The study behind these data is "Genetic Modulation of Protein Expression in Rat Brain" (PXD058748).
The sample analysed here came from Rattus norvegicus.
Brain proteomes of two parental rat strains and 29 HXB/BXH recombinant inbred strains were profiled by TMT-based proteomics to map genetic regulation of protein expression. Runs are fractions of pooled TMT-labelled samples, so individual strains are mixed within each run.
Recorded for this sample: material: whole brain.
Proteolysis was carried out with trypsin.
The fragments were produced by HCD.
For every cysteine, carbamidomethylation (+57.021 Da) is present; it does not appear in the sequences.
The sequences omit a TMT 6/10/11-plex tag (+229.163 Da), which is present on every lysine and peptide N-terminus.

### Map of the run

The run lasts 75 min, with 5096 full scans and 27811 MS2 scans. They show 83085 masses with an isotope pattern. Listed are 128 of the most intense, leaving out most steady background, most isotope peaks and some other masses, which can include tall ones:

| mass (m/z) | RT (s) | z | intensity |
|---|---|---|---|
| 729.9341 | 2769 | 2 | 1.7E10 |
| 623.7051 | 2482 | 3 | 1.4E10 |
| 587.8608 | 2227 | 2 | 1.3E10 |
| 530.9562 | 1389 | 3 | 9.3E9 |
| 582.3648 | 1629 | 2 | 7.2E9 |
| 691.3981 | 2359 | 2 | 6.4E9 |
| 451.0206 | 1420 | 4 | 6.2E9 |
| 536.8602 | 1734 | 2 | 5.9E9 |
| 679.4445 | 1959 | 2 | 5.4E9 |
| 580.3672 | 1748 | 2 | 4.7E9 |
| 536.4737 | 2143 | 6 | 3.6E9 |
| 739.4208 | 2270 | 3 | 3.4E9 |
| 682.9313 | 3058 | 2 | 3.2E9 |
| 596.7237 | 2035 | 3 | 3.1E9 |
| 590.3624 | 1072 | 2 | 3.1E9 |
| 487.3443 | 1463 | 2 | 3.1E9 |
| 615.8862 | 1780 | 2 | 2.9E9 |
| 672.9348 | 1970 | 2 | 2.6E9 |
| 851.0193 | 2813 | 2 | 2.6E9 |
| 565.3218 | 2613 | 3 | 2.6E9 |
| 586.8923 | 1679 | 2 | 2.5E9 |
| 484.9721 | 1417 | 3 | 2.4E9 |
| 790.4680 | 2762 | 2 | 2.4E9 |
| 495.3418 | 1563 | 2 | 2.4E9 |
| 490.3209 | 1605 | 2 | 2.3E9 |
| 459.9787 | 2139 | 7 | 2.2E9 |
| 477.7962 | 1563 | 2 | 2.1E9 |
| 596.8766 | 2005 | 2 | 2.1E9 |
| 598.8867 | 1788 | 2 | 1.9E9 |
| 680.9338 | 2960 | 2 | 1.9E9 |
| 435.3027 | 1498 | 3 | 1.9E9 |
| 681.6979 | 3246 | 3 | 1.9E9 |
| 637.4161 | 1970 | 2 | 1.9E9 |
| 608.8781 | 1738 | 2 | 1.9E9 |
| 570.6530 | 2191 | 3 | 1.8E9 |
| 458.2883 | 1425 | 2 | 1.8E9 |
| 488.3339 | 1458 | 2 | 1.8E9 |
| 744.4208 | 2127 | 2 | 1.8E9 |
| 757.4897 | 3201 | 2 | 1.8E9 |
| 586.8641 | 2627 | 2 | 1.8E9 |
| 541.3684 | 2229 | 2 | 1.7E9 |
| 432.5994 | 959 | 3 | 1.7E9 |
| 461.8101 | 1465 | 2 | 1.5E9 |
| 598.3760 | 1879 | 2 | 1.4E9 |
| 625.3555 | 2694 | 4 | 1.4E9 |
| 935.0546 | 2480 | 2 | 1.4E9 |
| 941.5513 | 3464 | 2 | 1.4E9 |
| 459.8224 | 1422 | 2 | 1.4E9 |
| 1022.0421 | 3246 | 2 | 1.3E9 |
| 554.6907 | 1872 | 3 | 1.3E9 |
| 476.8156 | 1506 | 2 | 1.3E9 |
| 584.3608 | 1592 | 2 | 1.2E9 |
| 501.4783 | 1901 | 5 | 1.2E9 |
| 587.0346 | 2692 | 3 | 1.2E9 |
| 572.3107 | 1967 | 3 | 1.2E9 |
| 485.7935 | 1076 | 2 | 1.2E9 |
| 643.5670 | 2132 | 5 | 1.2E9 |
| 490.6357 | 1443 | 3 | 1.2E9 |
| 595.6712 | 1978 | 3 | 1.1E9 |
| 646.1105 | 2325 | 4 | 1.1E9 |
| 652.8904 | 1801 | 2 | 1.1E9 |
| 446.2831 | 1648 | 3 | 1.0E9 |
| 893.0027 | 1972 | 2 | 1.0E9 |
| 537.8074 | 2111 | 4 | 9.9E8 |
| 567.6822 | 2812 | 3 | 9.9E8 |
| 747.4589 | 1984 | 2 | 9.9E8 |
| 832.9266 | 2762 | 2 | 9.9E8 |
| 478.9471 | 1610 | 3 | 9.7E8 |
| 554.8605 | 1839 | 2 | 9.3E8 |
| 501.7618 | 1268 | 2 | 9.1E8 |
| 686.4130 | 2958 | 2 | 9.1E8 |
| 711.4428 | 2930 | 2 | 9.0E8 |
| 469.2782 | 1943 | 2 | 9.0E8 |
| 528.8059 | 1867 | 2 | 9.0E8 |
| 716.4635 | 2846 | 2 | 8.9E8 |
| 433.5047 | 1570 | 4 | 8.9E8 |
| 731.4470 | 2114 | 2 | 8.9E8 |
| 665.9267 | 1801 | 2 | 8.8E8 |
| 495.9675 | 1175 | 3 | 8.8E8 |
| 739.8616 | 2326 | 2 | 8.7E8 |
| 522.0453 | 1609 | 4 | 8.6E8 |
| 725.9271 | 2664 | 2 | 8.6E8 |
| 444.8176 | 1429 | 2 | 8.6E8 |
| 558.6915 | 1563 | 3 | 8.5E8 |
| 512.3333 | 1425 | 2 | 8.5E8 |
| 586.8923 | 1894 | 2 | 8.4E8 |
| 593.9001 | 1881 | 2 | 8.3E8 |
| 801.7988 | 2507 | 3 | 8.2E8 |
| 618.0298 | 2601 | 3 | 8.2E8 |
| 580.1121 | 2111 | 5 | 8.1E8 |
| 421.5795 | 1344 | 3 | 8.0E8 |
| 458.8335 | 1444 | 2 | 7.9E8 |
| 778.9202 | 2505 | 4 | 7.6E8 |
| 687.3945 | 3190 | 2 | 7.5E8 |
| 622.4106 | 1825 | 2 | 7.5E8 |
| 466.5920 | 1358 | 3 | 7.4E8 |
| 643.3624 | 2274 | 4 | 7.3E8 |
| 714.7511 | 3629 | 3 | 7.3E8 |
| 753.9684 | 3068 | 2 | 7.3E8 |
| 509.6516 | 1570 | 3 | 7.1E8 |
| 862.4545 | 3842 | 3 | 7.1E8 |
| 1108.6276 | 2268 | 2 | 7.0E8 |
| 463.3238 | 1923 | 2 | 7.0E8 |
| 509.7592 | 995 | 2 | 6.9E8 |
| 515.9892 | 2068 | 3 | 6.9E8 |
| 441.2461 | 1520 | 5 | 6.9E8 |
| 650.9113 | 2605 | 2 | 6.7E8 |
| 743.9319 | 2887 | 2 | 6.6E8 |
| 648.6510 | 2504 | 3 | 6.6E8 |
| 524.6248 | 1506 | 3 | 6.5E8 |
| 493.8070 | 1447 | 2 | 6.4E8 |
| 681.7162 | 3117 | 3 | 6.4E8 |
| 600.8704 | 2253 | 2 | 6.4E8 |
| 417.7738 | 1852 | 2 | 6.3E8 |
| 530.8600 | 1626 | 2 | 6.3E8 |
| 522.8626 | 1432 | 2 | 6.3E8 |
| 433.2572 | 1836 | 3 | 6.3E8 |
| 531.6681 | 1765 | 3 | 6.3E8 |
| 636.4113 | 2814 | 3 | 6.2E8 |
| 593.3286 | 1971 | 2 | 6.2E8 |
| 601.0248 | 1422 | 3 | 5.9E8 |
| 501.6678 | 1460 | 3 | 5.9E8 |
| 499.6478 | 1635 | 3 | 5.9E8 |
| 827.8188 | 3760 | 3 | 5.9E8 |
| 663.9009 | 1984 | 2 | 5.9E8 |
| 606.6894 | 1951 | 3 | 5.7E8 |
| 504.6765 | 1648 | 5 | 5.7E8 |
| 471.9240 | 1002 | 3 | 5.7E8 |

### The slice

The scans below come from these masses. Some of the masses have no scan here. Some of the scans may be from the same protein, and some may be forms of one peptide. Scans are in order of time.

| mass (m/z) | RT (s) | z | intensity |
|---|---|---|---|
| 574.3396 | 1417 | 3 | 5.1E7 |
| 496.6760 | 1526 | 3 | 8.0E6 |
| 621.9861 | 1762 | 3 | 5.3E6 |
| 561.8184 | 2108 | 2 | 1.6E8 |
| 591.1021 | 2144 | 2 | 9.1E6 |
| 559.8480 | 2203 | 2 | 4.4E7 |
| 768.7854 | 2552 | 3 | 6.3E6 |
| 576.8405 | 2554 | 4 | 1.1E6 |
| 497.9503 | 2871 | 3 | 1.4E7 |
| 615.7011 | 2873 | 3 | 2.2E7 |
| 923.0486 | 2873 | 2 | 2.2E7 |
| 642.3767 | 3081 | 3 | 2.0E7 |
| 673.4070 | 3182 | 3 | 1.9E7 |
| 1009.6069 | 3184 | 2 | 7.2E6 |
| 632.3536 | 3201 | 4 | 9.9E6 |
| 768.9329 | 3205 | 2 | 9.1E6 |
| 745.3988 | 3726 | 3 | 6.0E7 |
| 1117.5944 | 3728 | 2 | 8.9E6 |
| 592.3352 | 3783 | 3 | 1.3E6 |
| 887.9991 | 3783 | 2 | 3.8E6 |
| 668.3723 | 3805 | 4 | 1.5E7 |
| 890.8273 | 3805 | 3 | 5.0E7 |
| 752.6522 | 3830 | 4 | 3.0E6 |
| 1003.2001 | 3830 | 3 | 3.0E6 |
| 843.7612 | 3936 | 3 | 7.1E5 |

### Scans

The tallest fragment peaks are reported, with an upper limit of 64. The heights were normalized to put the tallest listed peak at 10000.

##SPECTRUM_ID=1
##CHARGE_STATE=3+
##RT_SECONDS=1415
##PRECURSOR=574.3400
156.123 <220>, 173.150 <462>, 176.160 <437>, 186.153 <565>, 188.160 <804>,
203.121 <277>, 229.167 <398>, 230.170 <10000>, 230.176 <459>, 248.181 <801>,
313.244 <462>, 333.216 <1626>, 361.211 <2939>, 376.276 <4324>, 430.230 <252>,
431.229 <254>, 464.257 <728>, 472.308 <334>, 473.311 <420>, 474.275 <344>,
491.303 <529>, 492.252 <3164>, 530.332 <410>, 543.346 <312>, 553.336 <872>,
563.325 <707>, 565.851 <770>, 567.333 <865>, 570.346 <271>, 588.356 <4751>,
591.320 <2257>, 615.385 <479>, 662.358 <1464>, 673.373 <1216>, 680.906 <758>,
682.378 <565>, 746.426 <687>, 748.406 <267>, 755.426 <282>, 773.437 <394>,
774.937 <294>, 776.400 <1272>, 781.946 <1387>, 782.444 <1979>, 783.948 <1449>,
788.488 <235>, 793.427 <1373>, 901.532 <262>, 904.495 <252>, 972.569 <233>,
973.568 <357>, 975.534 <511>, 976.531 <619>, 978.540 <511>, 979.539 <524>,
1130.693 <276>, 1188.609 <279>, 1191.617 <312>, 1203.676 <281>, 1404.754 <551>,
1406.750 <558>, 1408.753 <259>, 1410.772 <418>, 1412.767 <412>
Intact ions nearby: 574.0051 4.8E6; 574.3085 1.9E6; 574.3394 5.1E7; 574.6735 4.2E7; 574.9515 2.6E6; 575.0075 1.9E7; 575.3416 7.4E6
Fragment matches:
230.170 → intact tag
333.216 → a1
361.211 → b1
376.276 → y1
464.257 → a2
472.308 → internal NK
473.311 → y4^2
474.275 → y2-NH3
491.303 → y2
492.252 → b2
530.332 → y5^2
543.346 → internal ANK
563.325 → a3
565.851 → y6^2
567.333 → b6^2
570.346 → y3-H2O
588.356 → y3
591.320 → b3
615.385 → y7^2
662.358 → b4
673.373 → b8^2
680.906 → y8^2
748.406 → a5
776.400 → b5
1130.693 → y6
Shortlist:
- MMVANKPDK | 99%
From: Sorting nexin-2 (Snx2, F7ENB2)

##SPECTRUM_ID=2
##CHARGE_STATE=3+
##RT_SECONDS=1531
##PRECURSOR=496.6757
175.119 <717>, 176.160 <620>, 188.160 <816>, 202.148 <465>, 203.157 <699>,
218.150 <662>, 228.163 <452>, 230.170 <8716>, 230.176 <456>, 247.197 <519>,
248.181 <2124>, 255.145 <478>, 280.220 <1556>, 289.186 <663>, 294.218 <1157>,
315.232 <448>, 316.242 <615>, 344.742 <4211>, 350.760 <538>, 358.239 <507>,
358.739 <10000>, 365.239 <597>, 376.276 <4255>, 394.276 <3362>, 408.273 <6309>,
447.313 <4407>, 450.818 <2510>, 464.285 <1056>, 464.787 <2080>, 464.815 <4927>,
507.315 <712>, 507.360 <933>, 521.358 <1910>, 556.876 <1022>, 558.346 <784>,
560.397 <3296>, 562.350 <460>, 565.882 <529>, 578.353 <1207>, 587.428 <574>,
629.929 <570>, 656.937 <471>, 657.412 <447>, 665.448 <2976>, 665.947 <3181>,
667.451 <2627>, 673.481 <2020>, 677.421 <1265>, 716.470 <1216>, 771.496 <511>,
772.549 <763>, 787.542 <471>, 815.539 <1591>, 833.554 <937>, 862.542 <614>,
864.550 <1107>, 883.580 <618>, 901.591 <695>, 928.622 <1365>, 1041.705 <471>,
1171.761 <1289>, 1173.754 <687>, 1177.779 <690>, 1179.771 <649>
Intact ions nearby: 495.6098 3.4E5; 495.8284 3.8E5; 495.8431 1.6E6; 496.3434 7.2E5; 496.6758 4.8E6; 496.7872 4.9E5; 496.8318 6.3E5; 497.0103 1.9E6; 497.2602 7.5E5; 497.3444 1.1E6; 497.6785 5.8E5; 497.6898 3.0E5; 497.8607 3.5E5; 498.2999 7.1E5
Fragment matches:
230.170 → intact tag
294.218 → b1^2
358.739 → b2^2
376.276 → y1
408.273 → b3^2
447.313 → y2
464.815 → b4^2
521.358 → b5^2
556.876 → b6^2
560.397 → y3
587.428 → b1
673.481 → y4
716.470 → b2
772.549 → y5
787.542 → a3
815.539 → b3
883.580 → y6-H2O
901.591 → y6
928.622 → b4
1041.705 → b5
Shortlist:
- KEVIIAK | 99%
From: RAC-gamma serine/threonine-protein kinase (Akt3, Q63484) (or a close relative)

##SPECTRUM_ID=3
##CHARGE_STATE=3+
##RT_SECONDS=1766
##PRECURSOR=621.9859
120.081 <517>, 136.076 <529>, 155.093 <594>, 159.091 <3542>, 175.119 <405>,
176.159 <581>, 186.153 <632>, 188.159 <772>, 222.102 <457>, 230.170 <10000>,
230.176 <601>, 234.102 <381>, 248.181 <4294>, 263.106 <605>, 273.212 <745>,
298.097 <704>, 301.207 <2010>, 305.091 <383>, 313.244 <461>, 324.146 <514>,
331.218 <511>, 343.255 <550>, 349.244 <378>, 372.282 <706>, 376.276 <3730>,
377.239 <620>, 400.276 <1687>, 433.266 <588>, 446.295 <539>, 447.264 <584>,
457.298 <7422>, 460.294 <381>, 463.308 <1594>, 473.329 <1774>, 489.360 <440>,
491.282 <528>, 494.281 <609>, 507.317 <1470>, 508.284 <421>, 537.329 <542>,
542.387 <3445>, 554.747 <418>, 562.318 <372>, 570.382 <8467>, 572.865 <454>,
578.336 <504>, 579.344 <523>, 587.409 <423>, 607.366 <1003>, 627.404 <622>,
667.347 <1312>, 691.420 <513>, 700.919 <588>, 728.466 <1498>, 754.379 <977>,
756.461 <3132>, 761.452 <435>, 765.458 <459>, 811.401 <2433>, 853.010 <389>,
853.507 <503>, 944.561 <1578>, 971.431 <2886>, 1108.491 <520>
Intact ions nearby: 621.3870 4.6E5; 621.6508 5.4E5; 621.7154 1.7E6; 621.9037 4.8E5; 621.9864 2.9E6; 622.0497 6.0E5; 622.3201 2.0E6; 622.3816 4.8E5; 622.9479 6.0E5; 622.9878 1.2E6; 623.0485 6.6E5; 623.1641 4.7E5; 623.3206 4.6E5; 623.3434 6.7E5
Fragment matches:
159.091 → imm. W
230.170 → intact tag
273.212 → a1
298.097 → internal HC
301.207 → b1
305.091 → internal CGS
324.146 → internal WH
372.282 → a2
376.276 → y1
400.276 → b2
447.264 → b6^2
457.298 → b3
507.317 → y2
542.387 → a4
554.747 → y7^2
570.382 → b4
667.347 → y3
728.466 → a5
754.379 → y4
756.461 → b5
811.401 → y5
971.431 → y6
1108.491 → y7
Shortlist:
- AVGIWHCGSCMK | 99%
From: Large ribosomal subunit protein eL43 (Rpl37a, P61515)
Further peaks fit a co-eluting peptide: FNAKPGVIDSK, charge 3, m/z 621.72; its peaks: y2 463.308, b2 491.282, b3 562.318, y3 578.336, y4 691.420, y7 944.561

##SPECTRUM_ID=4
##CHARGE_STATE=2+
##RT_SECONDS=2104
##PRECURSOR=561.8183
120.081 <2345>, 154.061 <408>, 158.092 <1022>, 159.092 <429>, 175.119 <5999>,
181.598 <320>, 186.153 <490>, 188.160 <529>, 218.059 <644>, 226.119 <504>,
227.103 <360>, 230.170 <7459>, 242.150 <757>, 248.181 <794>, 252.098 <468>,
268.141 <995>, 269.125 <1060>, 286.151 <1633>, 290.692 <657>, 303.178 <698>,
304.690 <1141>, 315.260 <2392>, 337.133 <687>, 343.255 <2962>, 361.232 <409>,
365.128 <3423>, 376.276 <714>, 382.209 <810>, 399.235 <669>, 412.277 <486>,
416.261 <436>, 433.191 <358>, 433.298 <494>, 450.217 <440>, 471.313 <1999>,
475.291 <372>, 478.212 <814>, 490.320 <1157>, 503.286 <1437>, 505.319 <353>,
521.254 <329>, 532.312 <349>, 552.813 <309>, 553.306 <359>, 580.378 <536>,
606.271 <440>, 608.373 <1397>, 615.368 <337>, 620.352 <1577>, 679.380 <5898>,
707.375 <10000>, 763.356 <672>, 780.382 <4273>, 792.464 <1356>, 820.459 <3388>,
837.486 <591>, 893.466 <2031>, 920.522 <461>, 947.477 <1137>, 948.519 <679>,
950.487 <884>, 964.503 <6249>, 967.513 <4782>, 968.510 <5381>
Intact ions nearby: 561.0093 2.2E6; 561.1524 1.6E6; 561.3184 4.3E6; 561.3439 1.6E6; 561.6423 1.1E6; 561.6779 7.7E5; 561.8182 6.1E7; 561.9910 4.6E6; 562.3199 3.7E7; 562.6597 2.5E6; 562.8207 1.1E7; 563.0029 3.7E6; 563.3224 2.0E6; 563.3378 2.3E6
Fragment matches:
120.081 → imm. F
158.092 → y1-NH3
175.119 → y1
218.059 → internal CG
230.170 → intact tag
242.150 → internal LQ
286.151 → y2-NH3
303.178 → y2
315.260 → a1
343.255 → b1
365.128 → internal CGF
399.235 → y3-NH3
416.261 → y3
475.291 → a2
478.212 → internal CGFL
503.286 → b2
532.312 → a3
552.813 → prec-H2O^2
553.306 → prec-NH3^2
620.352 → y5
679.380 → a4
707.375 → b4
763.356 → y6-NH3
780.382 → y6
792.464 → a5
820.459 → b5
920.522 → a6
948.519 → b6
Shortlist:
- ICGFLQR | 90%
From: Glutamate decarboxylase 1 (Gad1, P18088)

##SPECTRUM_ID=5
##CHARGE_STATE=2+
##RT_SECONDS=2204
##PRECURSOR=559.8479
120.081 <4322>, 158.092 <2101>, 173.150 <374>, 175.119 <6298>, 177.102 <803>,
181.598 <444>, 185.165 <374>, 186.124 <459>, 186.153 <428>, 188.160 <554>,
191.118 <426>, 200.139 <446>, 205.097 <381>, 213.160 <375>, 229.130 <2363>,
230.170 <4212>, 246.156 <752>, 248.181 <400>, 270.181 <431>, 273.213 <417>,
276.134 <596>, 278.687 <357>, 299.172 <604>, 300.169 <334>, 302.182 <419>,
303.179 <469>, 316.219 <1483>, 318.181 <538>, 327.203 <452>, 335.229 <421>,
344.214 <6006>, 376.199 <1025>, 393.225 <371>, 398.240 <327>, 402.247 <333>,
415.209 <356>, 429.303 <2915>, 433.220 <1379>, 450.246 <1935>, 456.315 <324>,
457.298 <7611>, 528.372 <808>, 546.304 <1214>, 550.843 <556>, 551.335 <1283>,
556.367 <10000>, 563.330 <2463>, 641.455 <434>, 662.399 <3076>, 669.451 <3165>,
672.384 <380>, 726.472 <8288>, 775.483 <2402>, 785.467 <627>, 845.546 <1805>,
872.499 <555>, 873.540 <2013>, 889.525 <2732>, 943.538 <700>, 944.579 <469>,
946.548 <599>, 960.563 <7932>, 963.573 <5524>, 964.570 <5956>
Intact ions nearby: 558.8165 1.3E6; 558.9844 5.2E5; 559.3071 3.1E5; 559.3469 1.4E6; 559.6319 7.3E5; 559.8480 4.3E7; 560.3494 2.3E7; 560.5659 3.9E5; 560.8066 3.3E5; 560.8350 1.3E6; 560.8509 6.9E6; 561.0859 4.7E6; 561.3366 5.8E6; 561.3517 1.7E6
Fragment matches:
120.081 → imm. F
158.092 → y1-NH3
175.119 → y1
177.102 → internal GF-CO
185.165 → internal IV-CO
205.097 → internal GF
213.160 → internal IV
229.130 → y2-NH3
230.170 → intact tag
246.156 → y2
270.181 → internal VIG
276.134 → internal GFA
316.219 → a1
318.181 → internal IGF
344.214 → b1
376.199 → y3-NH3
393.225 → y3
429.303 → a2
433.220 → y4-NH3
450.246 → y4
457.298 → b2
528.372 → a3
546.304 → y5-NH3
550.843 → prec-H2O^2
551.335 → prec-NH3^2
556.367 → b3
563.330 → y5
641.455 → a4
662.399 → y6
669.451 → b4
726.472 → b5
775.483 → y7
845.546 → a6
873.540 → b6
944.579 → b7
Shortlist:
- NIVIGFAR | 99%
From: Propionyl-CoA carboxylase beta chain, mitochondrial (Pccb, P07633)

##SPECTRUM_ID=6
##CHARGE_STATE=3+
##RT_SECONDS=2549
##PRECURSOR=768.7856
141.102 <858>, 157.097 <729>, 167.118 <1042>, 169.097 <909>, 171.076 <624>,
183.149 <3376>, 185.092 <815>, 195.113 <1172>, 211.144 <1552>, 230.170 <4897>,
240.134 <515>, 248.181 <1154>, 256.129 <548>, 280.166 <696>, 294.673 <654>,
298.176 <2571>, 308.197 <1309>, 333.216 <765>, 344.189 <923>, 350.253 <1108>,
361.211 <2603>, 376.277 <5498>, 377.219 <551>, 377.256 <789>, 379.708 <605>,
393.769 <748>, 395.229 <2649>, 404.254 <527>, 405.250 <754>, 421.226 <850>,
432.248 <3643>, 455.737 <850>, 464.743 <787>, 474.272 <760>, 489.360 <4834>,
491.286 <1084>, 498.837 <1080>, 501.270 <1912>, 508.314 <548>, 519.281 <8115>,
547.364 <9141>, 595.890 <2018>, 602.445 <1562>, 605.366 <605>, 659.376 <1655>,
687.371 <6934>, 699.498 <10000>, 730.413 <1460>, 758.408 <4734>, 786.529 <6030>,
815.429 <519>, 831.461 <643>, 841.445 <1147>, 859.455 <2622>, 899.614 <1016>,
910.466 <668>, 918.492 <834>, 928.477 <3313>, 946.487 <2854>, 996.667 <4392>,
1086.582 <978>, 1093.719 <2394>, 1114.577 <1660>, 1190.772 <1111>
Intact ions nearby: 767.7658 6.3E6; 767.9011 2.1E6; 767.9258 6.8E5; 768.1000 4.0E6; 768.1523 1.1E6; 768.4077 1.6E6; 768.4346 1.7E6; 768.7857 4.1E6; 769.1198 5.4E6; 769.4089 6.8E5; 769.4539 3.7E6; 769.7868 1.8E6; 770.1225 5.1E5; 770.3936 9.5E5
Fragment matches:
141.102 → internal PA-CO
157.097 → internal SP-CO
167.118 → internal PP-CO
169.097 → internal PA
183.149 → internal PI-CO
185.092 → internal SP
195.113 → internal PP
211.144 → internal PI
230.170 → intact tag
240.134 → internal PAA
256.129 → internal ASP
280.166 → internal PIS-H2O
298.176 → internal PIS
308.197 → internal PPI
333.216 → a1
350.253 → y4^2
361.211 → b1
376.277 → y1
393.769 → y5^2
395.229 → internal PPIS
404.254 → a2
405.250 → internal PPPI
432.248 → b2
489.360 → y2
491.286 → a3
498.837 → y7^2
501.270 → b3-H2O
508.314 → internal PISPI
519.281 → b3
547.364 → y8^2
595.890 → y9^2
602.445 → y3
605.366 → internal PPISPI
659.376 → a5
687.371 → b5
699.498 → y4
730.413 → a6
758.408 → b6
786.529 → y5
831.461 → a7
841.445 → b7-H2O
859.455 → b7
899.614 → y6
918.492 → a8
928.477 → b8-H2O
946.487 → b8
996.667 → y7
1086.582 → a10
1093.719 → y8
1114.577 → b10
1190.772 → y9
Shortlist:
- MASPAATSPAPPPISPIIK | 99%
From: Cdc42 effector protein 1 (Cdc42ep1, A1A5P0)

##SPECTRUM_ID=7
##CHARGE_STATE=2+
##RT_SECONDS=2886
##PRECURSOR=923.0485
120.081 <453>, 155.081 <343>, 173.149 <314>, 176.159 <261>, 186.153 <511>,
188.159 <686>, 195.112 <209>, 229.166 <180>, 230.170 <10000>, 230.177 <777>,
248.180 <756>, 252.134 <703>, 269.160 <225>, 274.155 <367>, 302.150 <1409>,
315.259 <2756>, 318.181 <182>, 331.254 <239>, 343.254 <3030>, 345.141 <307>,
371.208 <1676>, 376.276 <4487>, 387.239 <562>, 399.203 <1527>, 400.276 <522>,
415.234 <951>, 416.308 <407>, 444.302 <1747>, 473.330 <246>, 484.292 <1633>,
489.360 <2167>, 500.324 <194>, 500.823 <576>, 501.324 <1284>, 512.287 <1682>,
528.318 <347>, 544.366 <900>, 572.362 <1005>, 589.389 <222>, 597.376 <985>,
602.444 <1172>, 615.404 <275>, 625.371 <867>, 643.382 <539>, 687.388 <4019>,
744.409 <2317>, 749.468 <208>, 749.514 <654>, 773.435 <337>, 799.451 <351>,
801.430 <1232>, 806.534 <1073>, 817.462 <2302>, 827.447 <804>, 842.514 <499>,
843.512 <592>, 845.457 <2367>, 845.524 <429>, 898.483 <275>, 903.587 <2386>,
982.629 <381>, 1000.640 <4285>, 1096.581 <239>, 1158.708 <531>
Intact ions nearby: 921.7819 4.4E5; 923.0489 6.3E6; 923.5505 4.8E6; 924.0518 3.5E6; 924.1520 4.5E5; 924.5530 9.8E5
Fragment matches:
120.081 → imm. F
155.081 → internal PG
195.112 → internal PP
230.170 → intact tag
252.134 → internal PPG
302.150 → internal PGF
315.259 → a1
318.181 → internal GFL
343.254 → b1
345.141 → internal TGAD
376.276 → y1
399.203 → internal PPGF
415.234 → internal PGFL
416.308 → a2
444.302 → b2
473.330 → a3
489.360 → y2
500.823 → y7^2
501.324 → b3
512.287 → internal PPGFL
528.318 → internal PGFLL
544.366 → a4
572.362 → b4
602.444 → y3
625.371 → internal PPGFLL
687.388 → b5
744.409 → b6
749.514 → y4
806.534 → y5
817.462 → a7
827.447 → b7-H2O
845.457 → b7
903.587 → y6
1000.640 → y7
1096.581 → b10
1158.708 → y9
Shortlist:
- LTGADGTPPGFLLK | 99%
From: Mitochondrial 2-oxoglutarate/malate carrier protein (Slc25a11, P97700)

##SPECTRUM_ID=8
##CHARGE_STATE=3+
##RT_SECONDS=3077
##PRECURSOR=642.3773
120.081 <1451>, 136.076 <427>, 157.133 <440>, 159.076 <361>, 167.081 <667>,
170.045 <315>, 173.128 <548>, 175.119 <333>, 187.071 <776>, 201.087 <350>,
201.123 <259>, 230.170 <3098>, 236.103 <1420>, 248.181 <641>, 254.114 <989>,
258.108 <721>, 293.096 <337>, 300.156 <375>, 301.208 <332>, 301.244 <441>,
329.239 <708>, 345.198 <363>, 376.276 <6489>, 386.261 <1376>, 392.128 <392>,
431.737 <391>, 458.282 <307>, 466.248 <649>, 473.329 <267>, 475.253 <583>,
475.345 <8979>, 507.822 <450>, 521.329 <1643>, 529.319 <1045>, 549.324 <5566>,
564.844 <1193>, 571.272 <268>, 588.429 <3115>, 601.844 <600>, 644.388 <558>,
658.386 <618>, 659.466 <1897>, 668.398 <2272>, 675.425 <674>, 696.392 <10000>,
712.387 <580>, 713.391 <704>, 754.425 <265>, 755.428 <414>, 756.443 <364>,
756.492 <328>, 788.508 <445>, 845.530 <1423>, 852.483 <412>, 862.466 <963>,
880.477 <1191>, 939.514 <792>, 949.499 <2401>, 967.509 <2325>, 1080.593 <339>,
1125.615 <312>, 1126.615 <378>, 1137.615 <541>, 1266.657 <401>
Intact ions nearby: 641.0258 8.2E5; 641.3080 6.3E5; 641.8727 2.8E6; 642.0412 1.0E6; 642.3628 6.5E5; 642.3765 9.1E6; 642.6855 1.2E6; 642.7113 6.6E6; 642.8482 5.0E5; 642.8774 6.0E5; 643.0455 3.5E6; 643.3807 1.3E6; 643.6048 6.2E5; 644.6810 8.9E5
Fragment matches:
120.081 → imm. F
136.076 → imm. Y
159.076 → internal GE-CO
173.128 → internal SL-CO
187.071 → internal GE
201.087 → internal EA
201.123 → internal SL
230.170 → intact tag
258.108 → internal GEA
300.156 → internal LGE
301.244 → a1
329.239 → b1
376.276 → y1
386.261 → b2
475.345 → y2
521.329 → a3
549.324 → b3
571.272 → internal PSSLGE
588.429 → y3
659.466 → y4
668.398 → a4
696.392 → b4
788.508 → y5
845.530 → y6
852.483 → a6
862.466 → b6-H2O
880.477 → b6
939.514 → a7
949.499 → b7-H2O
967.509 → b7
1080.593 → b8
1137.615 → b9
1266.657 → b10
Shortlist:
- VGYFPSSLGEAIVK | 99%
From: Caskin-1 (Caskin1, Q8VHK2)

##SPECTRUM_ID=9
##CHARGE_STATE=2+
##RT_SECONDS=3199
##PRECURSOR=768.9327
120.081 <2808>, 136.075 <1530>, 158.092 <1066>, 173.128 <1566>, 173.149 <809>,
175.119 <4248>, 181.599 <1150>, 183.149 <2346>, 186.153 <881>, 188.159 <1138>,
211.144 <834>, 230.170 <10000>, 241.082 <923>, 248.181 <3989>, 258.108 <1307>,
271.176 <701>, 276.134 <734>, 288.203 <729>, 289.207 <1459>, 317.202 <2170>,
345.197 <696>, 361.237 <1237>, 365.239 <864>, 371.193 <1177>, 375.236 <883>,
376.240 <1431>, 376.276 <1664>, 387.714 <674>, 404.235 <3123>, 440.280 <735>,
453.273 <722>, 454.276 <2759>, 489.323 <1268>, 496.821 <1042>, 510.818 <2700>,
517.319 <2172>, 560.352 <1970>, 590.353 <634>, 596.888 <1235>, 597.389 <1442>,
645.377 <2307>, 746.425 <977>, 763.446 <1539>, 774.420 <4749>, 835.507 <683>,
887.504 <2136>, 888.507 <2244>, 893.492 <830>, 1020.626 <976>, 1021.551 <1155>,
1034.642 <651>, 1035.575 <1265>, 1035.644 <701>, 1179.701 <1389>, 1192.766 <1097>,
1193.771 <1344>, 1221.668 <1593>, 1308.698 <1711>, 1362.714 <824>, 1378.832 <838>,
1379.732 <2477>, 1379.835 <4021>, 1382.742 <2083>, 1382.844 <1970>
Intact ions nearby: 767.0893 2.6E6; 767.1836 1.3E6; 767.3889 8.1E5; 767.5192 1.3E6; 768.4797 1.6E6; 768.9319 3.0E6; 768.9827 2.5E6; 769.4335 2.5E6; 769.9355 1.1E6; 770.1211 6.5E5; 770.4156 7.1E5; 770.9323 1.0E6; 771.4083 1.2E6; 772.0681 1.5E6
Fragment matches:
120.081 → imm. F
158.092 → y1-NH3
175.119 → y1
230.170 → intact tag
271.176 → y2-NH3
288.203 → y2
289.207 → a1
317.202 → b1
371.193 → internal IQE
375.236 → y3
376.240 → a2
404.235 → b2
489.323 → a3
517.319 → b3
645.377 → b4
746.425 → y6-NH3
763.446 → y6
774.420 → b5
887.504 → b6
888.507 → b6 13C
Shortlist:
- SSIQELFQSIR | 99%
From: Dedicator of cyto-kinesis 3 (Dock3, F1M4N6)

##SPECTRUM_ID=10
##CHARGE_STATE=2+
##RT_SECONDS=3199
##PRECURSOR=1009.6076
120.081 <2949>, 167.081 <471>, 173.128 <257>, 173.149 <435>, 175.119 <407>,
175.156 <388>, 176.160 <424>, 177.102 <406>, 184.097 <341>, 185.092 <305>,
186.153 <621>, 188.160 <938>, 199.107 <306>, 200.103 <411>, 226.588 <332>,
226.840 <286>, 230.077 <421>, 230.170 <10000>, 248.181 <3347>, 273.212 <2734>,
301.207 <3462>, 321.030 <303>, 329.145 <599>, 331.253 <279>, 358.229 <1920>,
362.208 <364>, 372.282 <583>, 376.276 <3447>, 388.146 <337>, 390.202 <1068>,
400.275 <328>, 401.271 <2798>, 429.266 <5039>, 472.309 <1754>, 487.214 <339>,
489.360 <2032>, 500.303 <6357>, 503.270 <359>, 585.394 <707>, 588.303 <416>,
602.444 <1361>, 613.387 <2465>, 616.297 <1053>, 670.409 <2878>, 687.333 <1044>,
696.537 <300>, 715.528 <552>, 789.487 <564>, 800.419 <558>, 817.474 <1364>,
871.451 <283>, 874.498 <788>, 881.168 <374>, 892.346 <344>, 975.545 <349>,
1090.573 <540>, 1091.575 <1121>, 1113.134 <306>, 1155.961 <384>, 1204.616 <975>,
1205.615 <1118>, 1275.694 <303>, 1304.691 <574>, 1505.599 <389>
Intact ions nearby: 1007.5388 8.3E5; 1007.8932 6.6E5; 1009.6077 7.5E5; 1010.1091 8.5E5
Fragment matches:
120.081 → imm. F
200.103 → internal GAA
230.077 → internal DN
230.170 → intact tag
273.212 → a1
301.207 → b1
329.145 → internal DNV
358.229 → b2
376.276 → y1
388.146 → internal GTDN
401.271 → a3
429.266 → b3
472.309 → a4
489.360 → y2
500.303 → b4
585.394 → a5
602.444 → y3
613.387 → b5
670.409 → b6
715.528 → y4
789.487 → a7
817.474 → b7
874.498 → b8
975.545 → b9
1090.573 → b10
1204.616 → b11
1205.615 → b11 13C
Shortlist:
- AGAALGFGTDNVILIK | 99%
From: Glutamate decarboxylase 1 (Gad1, P18088)

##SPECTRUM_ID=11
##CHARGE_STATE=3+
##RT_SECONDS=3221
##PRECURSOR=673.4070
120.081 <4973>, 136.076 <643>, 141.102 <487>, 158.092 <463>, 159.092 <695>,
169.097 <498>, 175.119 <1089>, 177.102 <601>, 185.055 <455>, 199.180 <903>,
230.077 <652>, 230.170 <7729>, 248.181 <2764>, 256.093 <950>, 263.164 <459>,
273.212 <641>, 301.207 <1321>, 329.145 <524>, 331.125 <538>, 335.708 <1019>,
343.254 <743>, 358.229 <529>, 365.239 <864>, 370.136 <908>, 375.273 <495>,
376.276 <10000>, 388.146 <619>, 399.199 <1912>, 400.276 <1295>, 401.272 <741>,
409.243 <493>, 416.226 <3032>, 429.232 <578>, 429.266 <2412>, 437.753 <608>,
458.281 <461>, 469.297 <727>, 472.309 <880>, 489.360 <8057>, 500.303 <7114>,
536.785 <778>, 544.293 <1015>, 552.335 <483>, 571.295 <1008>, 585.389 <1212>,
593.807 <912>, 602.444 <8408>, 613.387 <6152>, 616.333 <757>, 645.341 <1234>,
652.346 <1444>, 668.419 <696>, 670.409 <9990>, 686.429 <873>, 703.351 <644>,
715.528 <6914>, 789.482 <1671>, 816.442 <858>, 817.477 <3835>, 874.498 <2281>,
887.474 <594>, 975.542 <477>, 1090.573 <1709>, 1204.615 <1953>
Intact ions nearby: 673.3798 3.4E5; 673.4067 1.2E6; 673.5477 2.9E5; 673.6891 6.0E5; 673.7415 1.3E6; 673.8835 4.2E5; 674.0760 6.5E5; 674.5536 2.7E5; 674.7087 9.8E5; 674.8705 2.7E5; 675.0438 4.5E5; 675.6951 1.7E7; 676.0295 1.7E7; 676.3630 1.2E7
Same neutral mass as scan 10, in a different charge state and at about the same time. Recurring here: that scan's b8, b9, b10, b11, y1, y2, y3 and y4.
Fragment matches:
120.081 → imm. F
230.077 → internal DN
230.170 → intact tag
273.212 → a1
301.207 → b1
329.145 → internal DNV
331.125 → internal TDN
358.229 → b2
376.276 → y1
388.146 → internal GTDN
401.272 → a3
429.266 → b3
472.309 → a4
489.360 → y2
500.303 → b4
585.389 → a5
602.444 → y3
613.387 → b5
670.409 → b6
715.528 → y4
789.482 → a7
817.477 → b7
874.498 → b8
975.542 → b9
1090.573 → b10
1204.615 → b11
Shortlist:
- AGAALGFGTDNVILIK | 99%
From: Glutamate decarboxylase 1 (Gad1, P18088)

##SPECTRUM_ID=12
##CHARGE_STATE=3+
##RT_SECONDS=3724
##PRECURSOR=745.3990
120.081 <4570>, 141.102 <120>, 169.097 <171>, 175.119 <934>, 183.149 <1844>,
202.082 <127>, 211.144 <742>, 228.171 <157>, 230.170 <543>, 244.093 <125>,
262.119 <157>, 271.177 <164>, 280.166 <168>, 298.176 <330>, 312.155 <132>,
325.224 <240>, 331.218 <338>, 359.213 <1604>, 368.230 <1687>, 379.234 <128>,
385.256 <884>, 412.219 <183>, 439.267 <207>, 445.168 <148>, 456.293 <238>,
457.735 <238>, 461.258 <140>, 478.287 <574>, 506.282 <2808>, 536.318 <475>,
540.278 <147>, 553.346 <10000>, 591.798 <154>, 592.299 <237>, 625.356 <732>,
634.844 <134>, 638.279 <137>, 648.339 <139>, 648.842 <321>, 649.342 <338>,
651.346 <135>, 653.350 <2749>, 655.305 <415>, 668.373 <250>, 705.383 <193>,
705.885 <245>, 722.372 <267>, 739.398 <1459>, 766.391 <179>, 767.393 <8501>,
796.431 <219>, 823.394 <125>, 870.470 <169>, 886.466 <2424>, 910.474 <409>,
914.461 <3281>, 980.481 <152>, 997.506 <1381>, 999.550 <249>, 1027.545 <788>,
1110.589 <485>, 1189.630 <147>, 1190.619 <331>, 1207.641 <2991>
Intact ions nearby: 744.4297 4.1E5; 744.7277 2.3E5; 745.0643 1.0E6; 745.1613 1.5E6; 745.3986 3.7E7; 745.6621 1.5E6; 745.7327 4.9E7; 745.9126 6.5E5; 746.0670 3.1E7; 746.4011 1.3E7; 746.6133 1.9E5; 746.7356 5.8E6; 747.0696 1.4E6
Fragment matches:
120.081 → imm. F
141.102 → internal PA-CO
169.097 → internal PA
175.119 → y1
183.149 → internal LP-CO
202.082 → internal SN
211.144 → internal LP
230.170 → intact tag
244.093 → internal QD
262.119 → internal FN
271.177 → y2-NH3
280.166 → internal PLS-H2O
298.176 → internal PLS
331.218 → a1
359.213 → b1
368.230 → y3-NH3
379.234 → internal PAPI
385.256 → y3
412.219 → internal PLSN
439.267 → y4-NH3
445.168 → internal SNQD
456.293 → y4
478.287 → a2
506.282 → b2
536.318 → y5-NH3
540.278 → internal PLSNQ
553.346 → y5
625.356 → a3
651.346 → y6-NH3
653.350 → b3
655.305 → internal PLSNQD
668.373 → y6
739.398 → prec-H2O^3
767.393 → b4
796.431 → y7
886.466 → a5
910.474 → y8
914.461 → b5
980.481 → y9-NH3
997.506 → y9
999.550 → a6
1027.545 → b6
1110.589 → y10
1189.630 → y11-H2O
1190.619 → y11-NH3
1207.641 → y11
Shortlist:
- EFFNFLPLSNQDPAPIR | 99%
From: a variant or close relative of Propionyl-CoA carboxylase beta chain, mitochondrial (Pccb, P07633)

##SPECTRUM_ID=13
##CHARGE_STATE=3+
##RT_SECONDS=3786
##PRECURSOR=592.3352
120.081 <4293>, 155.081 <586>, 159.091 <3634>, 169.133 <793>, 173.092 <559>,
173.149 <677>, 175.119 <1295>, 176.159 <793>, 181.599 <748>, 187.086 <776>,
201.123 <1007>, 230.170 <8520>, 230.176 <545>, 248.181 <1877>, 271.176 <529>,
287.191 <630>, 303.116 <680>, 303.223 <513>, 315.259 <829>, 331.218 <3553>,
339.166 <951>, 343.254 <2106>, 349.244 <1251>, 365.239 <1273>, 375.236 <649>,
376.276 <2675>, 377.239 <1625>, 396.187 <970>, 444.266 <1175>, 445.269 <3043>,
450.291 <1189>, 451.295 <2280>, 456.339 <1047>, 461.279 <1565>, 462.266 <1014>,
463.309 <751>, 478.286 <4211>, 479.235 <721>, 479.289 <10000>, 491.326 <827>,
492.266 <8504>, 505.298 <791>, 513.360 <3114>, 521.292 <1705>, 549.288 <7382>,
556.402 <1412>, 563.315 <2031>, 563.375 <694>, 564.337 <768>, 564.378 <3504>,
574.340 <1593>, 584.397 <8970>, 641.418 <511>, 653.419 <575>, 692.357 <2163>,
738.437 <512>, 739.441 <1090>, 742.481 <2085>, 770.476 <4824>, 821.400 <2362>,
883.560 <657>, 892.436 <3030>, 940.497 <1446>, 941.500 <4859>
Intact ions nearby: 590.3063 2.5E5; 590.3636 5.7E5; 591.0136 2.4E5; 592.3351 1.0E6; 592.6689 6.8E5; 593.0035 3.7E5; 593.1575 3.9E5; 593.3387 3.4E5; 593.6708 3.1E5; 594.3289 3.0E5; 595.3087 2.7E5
Fragment matches:
159.091 → imm. W
175.119 → y1
230.170 → intact tag
271.176 → y2-NH3
315.259 → a1
343.254 → b1
375.236 → y3
456.339 → b2
462.266 → y4
513.360 → b3
556.402 → a4
563.315 → y5
584.397 → b4
692.357 → y6
742.481 → a5
770.476 → b5
821.400 → y7
883.560 → b6
892.436 → y8
Shortlist:
- ILGAWLAEETSSLR | 99%
From: Neurochondrin (Ncdn, O35095)

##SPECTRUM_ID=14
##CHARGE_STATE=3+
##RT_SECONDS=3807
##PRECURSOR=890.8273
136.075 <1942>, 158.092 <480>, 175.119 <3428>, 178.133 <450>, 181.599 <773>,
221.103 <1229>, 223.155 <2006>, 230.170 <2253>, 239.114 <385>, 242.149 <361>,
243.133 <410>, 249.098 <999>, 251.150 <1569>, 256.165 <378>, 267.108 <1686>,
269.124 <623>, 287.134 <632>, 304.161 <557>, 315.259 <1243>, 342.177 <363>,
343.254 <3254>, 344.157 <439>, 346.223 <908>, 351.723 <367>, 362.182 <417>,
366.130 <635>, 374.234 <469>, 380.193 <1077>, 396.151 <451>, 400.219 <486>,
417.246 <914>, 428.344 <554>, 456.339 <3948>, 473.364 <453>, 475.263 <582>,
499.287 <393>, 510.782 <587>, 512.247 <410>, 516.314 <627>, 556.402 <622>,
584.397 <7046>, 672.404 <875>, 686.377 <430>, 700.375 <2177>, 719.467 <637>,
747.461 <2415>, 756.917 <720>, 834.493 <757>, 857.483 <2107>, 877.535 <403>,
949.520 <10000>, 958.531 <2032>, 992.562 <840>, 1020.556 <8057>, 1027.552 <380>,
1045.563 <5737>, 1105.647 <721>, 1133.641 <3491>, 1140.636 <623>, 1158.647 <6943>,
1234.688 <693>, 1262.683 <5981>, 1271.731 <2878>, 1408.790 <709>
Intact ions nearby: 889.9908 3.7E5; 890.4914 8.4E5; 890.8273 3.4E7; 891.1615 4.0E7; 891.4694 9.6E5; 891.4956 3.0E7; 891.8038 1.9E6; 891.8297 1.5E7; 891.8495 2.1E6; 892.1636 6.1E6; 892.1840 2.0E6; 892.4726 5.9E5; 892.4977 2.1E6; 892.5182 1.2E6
Fragment matches:
136.075 → imm. Y
158.092 → y1-NH3
175.119 → y1
223.155 → internal HL-CO
230.170 → intact tag
239.114 → internal EH-CO
242.149 → internal LQ
243.133 → internal LE
249.098 → internal EH-H2O
251.150 → internal HL
256.165 → internal GVV
267.108 → internal EH
287.134 → y2-NH3
304.161 → y2
315.259 → a1
342.177 → internal GQGV
343.254 → b1
344.157 → internal TGQG
362.182 → internal LEH-H2O
366.130 → internal YSD
380.193 → internal LEH
400.219 → y3-NH3
417.246 → y3
428.344 → a2
456.339 → b2
499.287 → y4-NH3
516.314 → y4
556.402 → a3
584.397 → b3
672.404 → y6
700.375 → b10^2
719.467 → a4
747.461 → b4
756.917 → b11^2
834.493 → b5
857.483 → y8
949.520 → b6
958.531 → y9
992.562 → a7
1020.556 → b7
1027.552 → y10-H2O
1045.563 → y10
1105.647 → a8
1133.641 → b8
1140.636 → y11-H2O
1158.647 → y11
1234.688 → a9
1262.683 → b9
1271.731 → y12
1408.790 → y13
Shortlist:
- LLQYSDALEHLLSTGQGVVLER | 99%
From: NADH dehydrogenase [ubiquinone] 1 alpha subcomplex subunit 10, mitochondrial (Ndufa10, Q561S0)

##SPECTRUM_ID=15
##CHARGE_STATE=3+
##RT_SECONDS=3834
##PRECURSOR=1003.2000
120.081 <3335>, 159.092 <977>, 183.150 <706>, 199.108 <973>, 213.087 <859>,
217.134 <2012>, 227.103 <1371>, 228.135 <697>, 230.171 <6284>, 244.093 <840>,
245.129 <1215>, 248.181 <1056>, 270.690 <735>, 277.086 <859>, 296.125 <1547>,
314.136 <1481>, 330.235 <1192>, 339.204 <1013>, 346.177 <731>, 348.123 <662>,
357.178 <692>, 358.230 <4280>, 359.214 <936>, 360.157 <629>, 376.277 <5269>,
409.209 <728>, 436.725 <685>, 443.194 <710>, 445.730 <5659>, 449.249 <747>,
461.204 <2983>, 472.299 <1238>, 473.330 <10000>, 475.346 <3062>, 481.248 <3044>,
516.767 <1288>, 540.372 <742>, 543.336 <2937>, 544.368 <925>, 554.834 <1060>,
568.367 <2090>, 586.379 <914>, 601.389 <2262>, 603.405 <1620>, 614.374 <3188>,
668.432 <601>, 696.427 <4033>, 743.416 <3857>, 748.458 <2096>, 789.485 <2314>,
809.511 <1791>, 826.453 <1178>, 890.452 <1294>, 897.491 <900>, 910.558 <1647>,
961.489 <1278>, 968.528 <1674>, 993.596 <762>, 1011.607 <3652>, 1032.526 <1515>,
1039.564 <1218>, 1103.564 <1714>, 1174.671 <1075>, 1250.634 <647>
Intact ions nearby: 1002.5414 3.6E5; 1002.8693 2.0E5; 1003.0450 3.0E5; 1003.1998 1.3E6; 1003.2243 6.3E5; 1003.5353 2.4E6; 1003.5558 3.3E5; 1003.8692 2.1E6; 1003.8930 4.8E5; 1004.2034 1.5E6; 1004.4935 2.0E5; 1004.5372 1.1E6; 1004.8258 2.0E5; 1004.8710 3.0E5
Fragment matches:
120.081 → imm. F
230.171 → intact tag
296.125 → internal PES-H2O
314.136 → internal PES
348.123 → internal AEM[+15.9949]
357.178 → internal LNE
359.214 → b1
376.277 → y1
472.299 → b2
473.330 → y2
543.336 → b3
544.368 → y3
586.379 → a4
601.389 → y4
614.374 → b4
743.416 → b5
748.458 → y5
826.453 → b6-CH4SO
890.452 → b6
897.491 → b7-CH4SO
961.489 → b7
968.528 → b8-CH4SO
1032.526 → b8
1039.564 → b9-CH4SO
1103.564 → b9
1174.671 → y9
1250.634 → b10
Shortlist:
- ELAAEM[+15.9949]AAAFLNENLPESIFGAPK | 99%
From: Splicing factor 3B subunit 3 (Sf3b3, E9PT66)

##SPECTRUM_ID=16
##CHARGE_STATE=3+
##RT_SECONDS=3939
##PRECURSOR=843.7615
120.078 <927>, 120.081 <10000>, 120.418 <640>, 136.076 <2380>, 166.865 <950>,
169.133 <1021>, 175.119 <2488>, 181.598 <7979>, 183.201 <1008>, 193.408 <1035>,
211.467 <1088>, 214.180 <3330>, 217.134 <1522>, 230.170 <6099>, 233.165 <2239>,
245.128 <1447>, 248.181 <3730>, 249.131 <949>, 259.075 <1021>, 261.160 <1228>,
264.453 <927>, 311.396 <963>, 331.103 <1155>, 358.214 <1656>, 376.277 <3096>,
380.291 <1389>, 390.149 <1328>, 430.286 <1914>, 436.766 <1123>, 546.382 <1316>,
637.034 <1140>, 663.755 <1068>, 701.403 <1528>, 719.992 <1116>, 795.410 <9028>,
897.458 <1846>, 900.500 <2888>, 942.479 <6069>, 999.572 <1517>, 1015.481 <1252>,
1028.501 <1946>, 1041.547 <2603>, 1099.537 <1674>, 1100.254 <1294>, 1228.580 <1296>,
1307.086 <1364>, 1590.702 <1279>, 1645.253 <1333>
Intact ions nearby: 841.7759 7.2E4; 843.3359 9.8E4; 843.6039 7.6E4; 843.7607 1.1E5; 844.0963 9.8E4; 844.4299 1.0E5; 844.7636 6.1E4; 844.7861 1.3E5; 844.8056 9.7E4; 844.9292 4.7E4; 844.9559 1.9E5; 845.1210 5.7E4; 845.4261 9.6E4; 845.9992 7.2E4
Fragment matches:
120.081 → imm. F
136.076 → imm. Y
175.119 → y1
230.170 → intact tag
430.286 → b2
795.410 → b5
897.458 → y7
942.479 → b6
1028.501 → y8
1041.547 → b7
1099.537 → y9
1228.580 → y10
Shortlist:
- SIYSDFVFLEAMYNQGFIR | 99%
From: NADH dehydrogenase [ubiquinone] 1 alpha subcomplex subunit 10, mitochondrial (Ndufa10, Q561S0)

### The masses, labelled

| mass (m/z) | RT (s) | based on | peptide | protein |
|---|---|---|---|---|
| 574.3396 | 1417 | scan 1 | MMVANKPDK | Snx2 |
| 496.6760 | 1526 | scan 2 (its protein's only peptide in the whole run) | KEVIIAK | Akt3 (or a close relative) (rests on one peptide) |
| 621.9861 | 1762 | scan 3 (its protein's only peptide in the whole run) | AVGIWHCGSCMK | Rpl37a (rests on one peptide) |
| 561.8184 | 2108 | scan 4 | ICGFLQR | Gad1 |
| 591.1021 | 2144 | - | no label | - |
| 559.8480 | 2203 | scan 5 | NIVIGFAR | Pccb |
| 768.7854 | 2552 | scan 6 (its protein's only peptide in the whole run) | MASPAATSPAPPPISPIIK | Cdc42ep1 (rests on one peptide) |
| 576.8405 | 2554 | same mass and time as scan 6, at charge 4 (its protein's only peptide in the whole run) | MASPAATSPAPPPISPIIK | Cdc42ep1 (rests on one peptide) |
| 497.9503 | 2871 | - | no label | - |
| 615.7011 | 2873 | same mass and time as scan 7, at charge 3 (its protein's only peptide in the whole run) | LTGADGTPPGFLLK | Slc25a11 (rests on one peptide) |
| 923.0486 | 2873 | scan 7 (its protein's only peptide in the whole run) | LTGADGTPPGFLLK | Slc25a11 (rests on one peptide) |
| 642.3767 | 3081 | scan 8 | VGYFPSSLGEAIVK | Caskin1 |
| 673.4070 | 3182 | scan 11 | AGAALGFGTDNVILIK | Gad1 |
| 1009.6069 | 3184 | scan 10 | AGAALGFGTDNVILIK | Gad1 |
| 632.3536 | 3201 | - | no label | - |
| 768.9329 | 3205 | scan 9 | SSIQELFQSIR | Dock3 |
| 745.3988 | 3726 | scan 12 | EFFNFLPLSNQDPAPIR | a variant or close relative of Pccb |
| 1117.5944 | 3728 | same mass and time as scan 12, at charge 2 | EFFNFLPLSNQDPAPIR | a variant or close relative of Pccb |
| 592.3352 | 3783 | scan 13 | ILGAWLAEETSSLR | Ncdn |
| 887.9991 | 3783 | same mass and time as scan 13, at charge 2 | ILGAWLAEETSSLR | Ncdn |
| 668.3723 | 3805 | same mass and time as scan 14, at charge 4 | LLQYSDALEHLLSTGQGVVLER | Ndufa10 |
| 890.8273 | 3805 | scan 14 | LLQYSDALEHLLSTGQGVVLER | Ndufa10 |
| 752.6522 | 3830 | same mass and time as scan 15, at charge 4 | ELAAEM[+15.9949]AAAFLNENLPESIFGAPK | Sf3b3 |
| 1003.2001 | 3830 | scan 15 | ELAAEM[+15.9949]AAAFLNENLPESIFGAPK | Sf3b3 |
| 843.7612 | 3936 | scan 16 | SIYSDFVFLEAMYNQGFIR | Ndufa10 |

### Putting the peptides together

- Scans 4, 10 and 11: 2 peptides of Glutamate decarboxylase 1 (Gad1, P18088). These scans cover residues 46-52 and 296-311 of its 593 residues.
- Scans 5 and 12: 2 peptides of Propionyl-CoA carboxylase beta chain, mitochondrial (Pccb, P07633) or of its close relatives.
- Scans 14 and 16: 2 peptides of NADH dehydrogenase [ubiquinone] 1 alpha subcomplex subunit 10, mitochondrial (Ndufa10, Q561S0). These scans cover residues 140-180 of its 355 residues.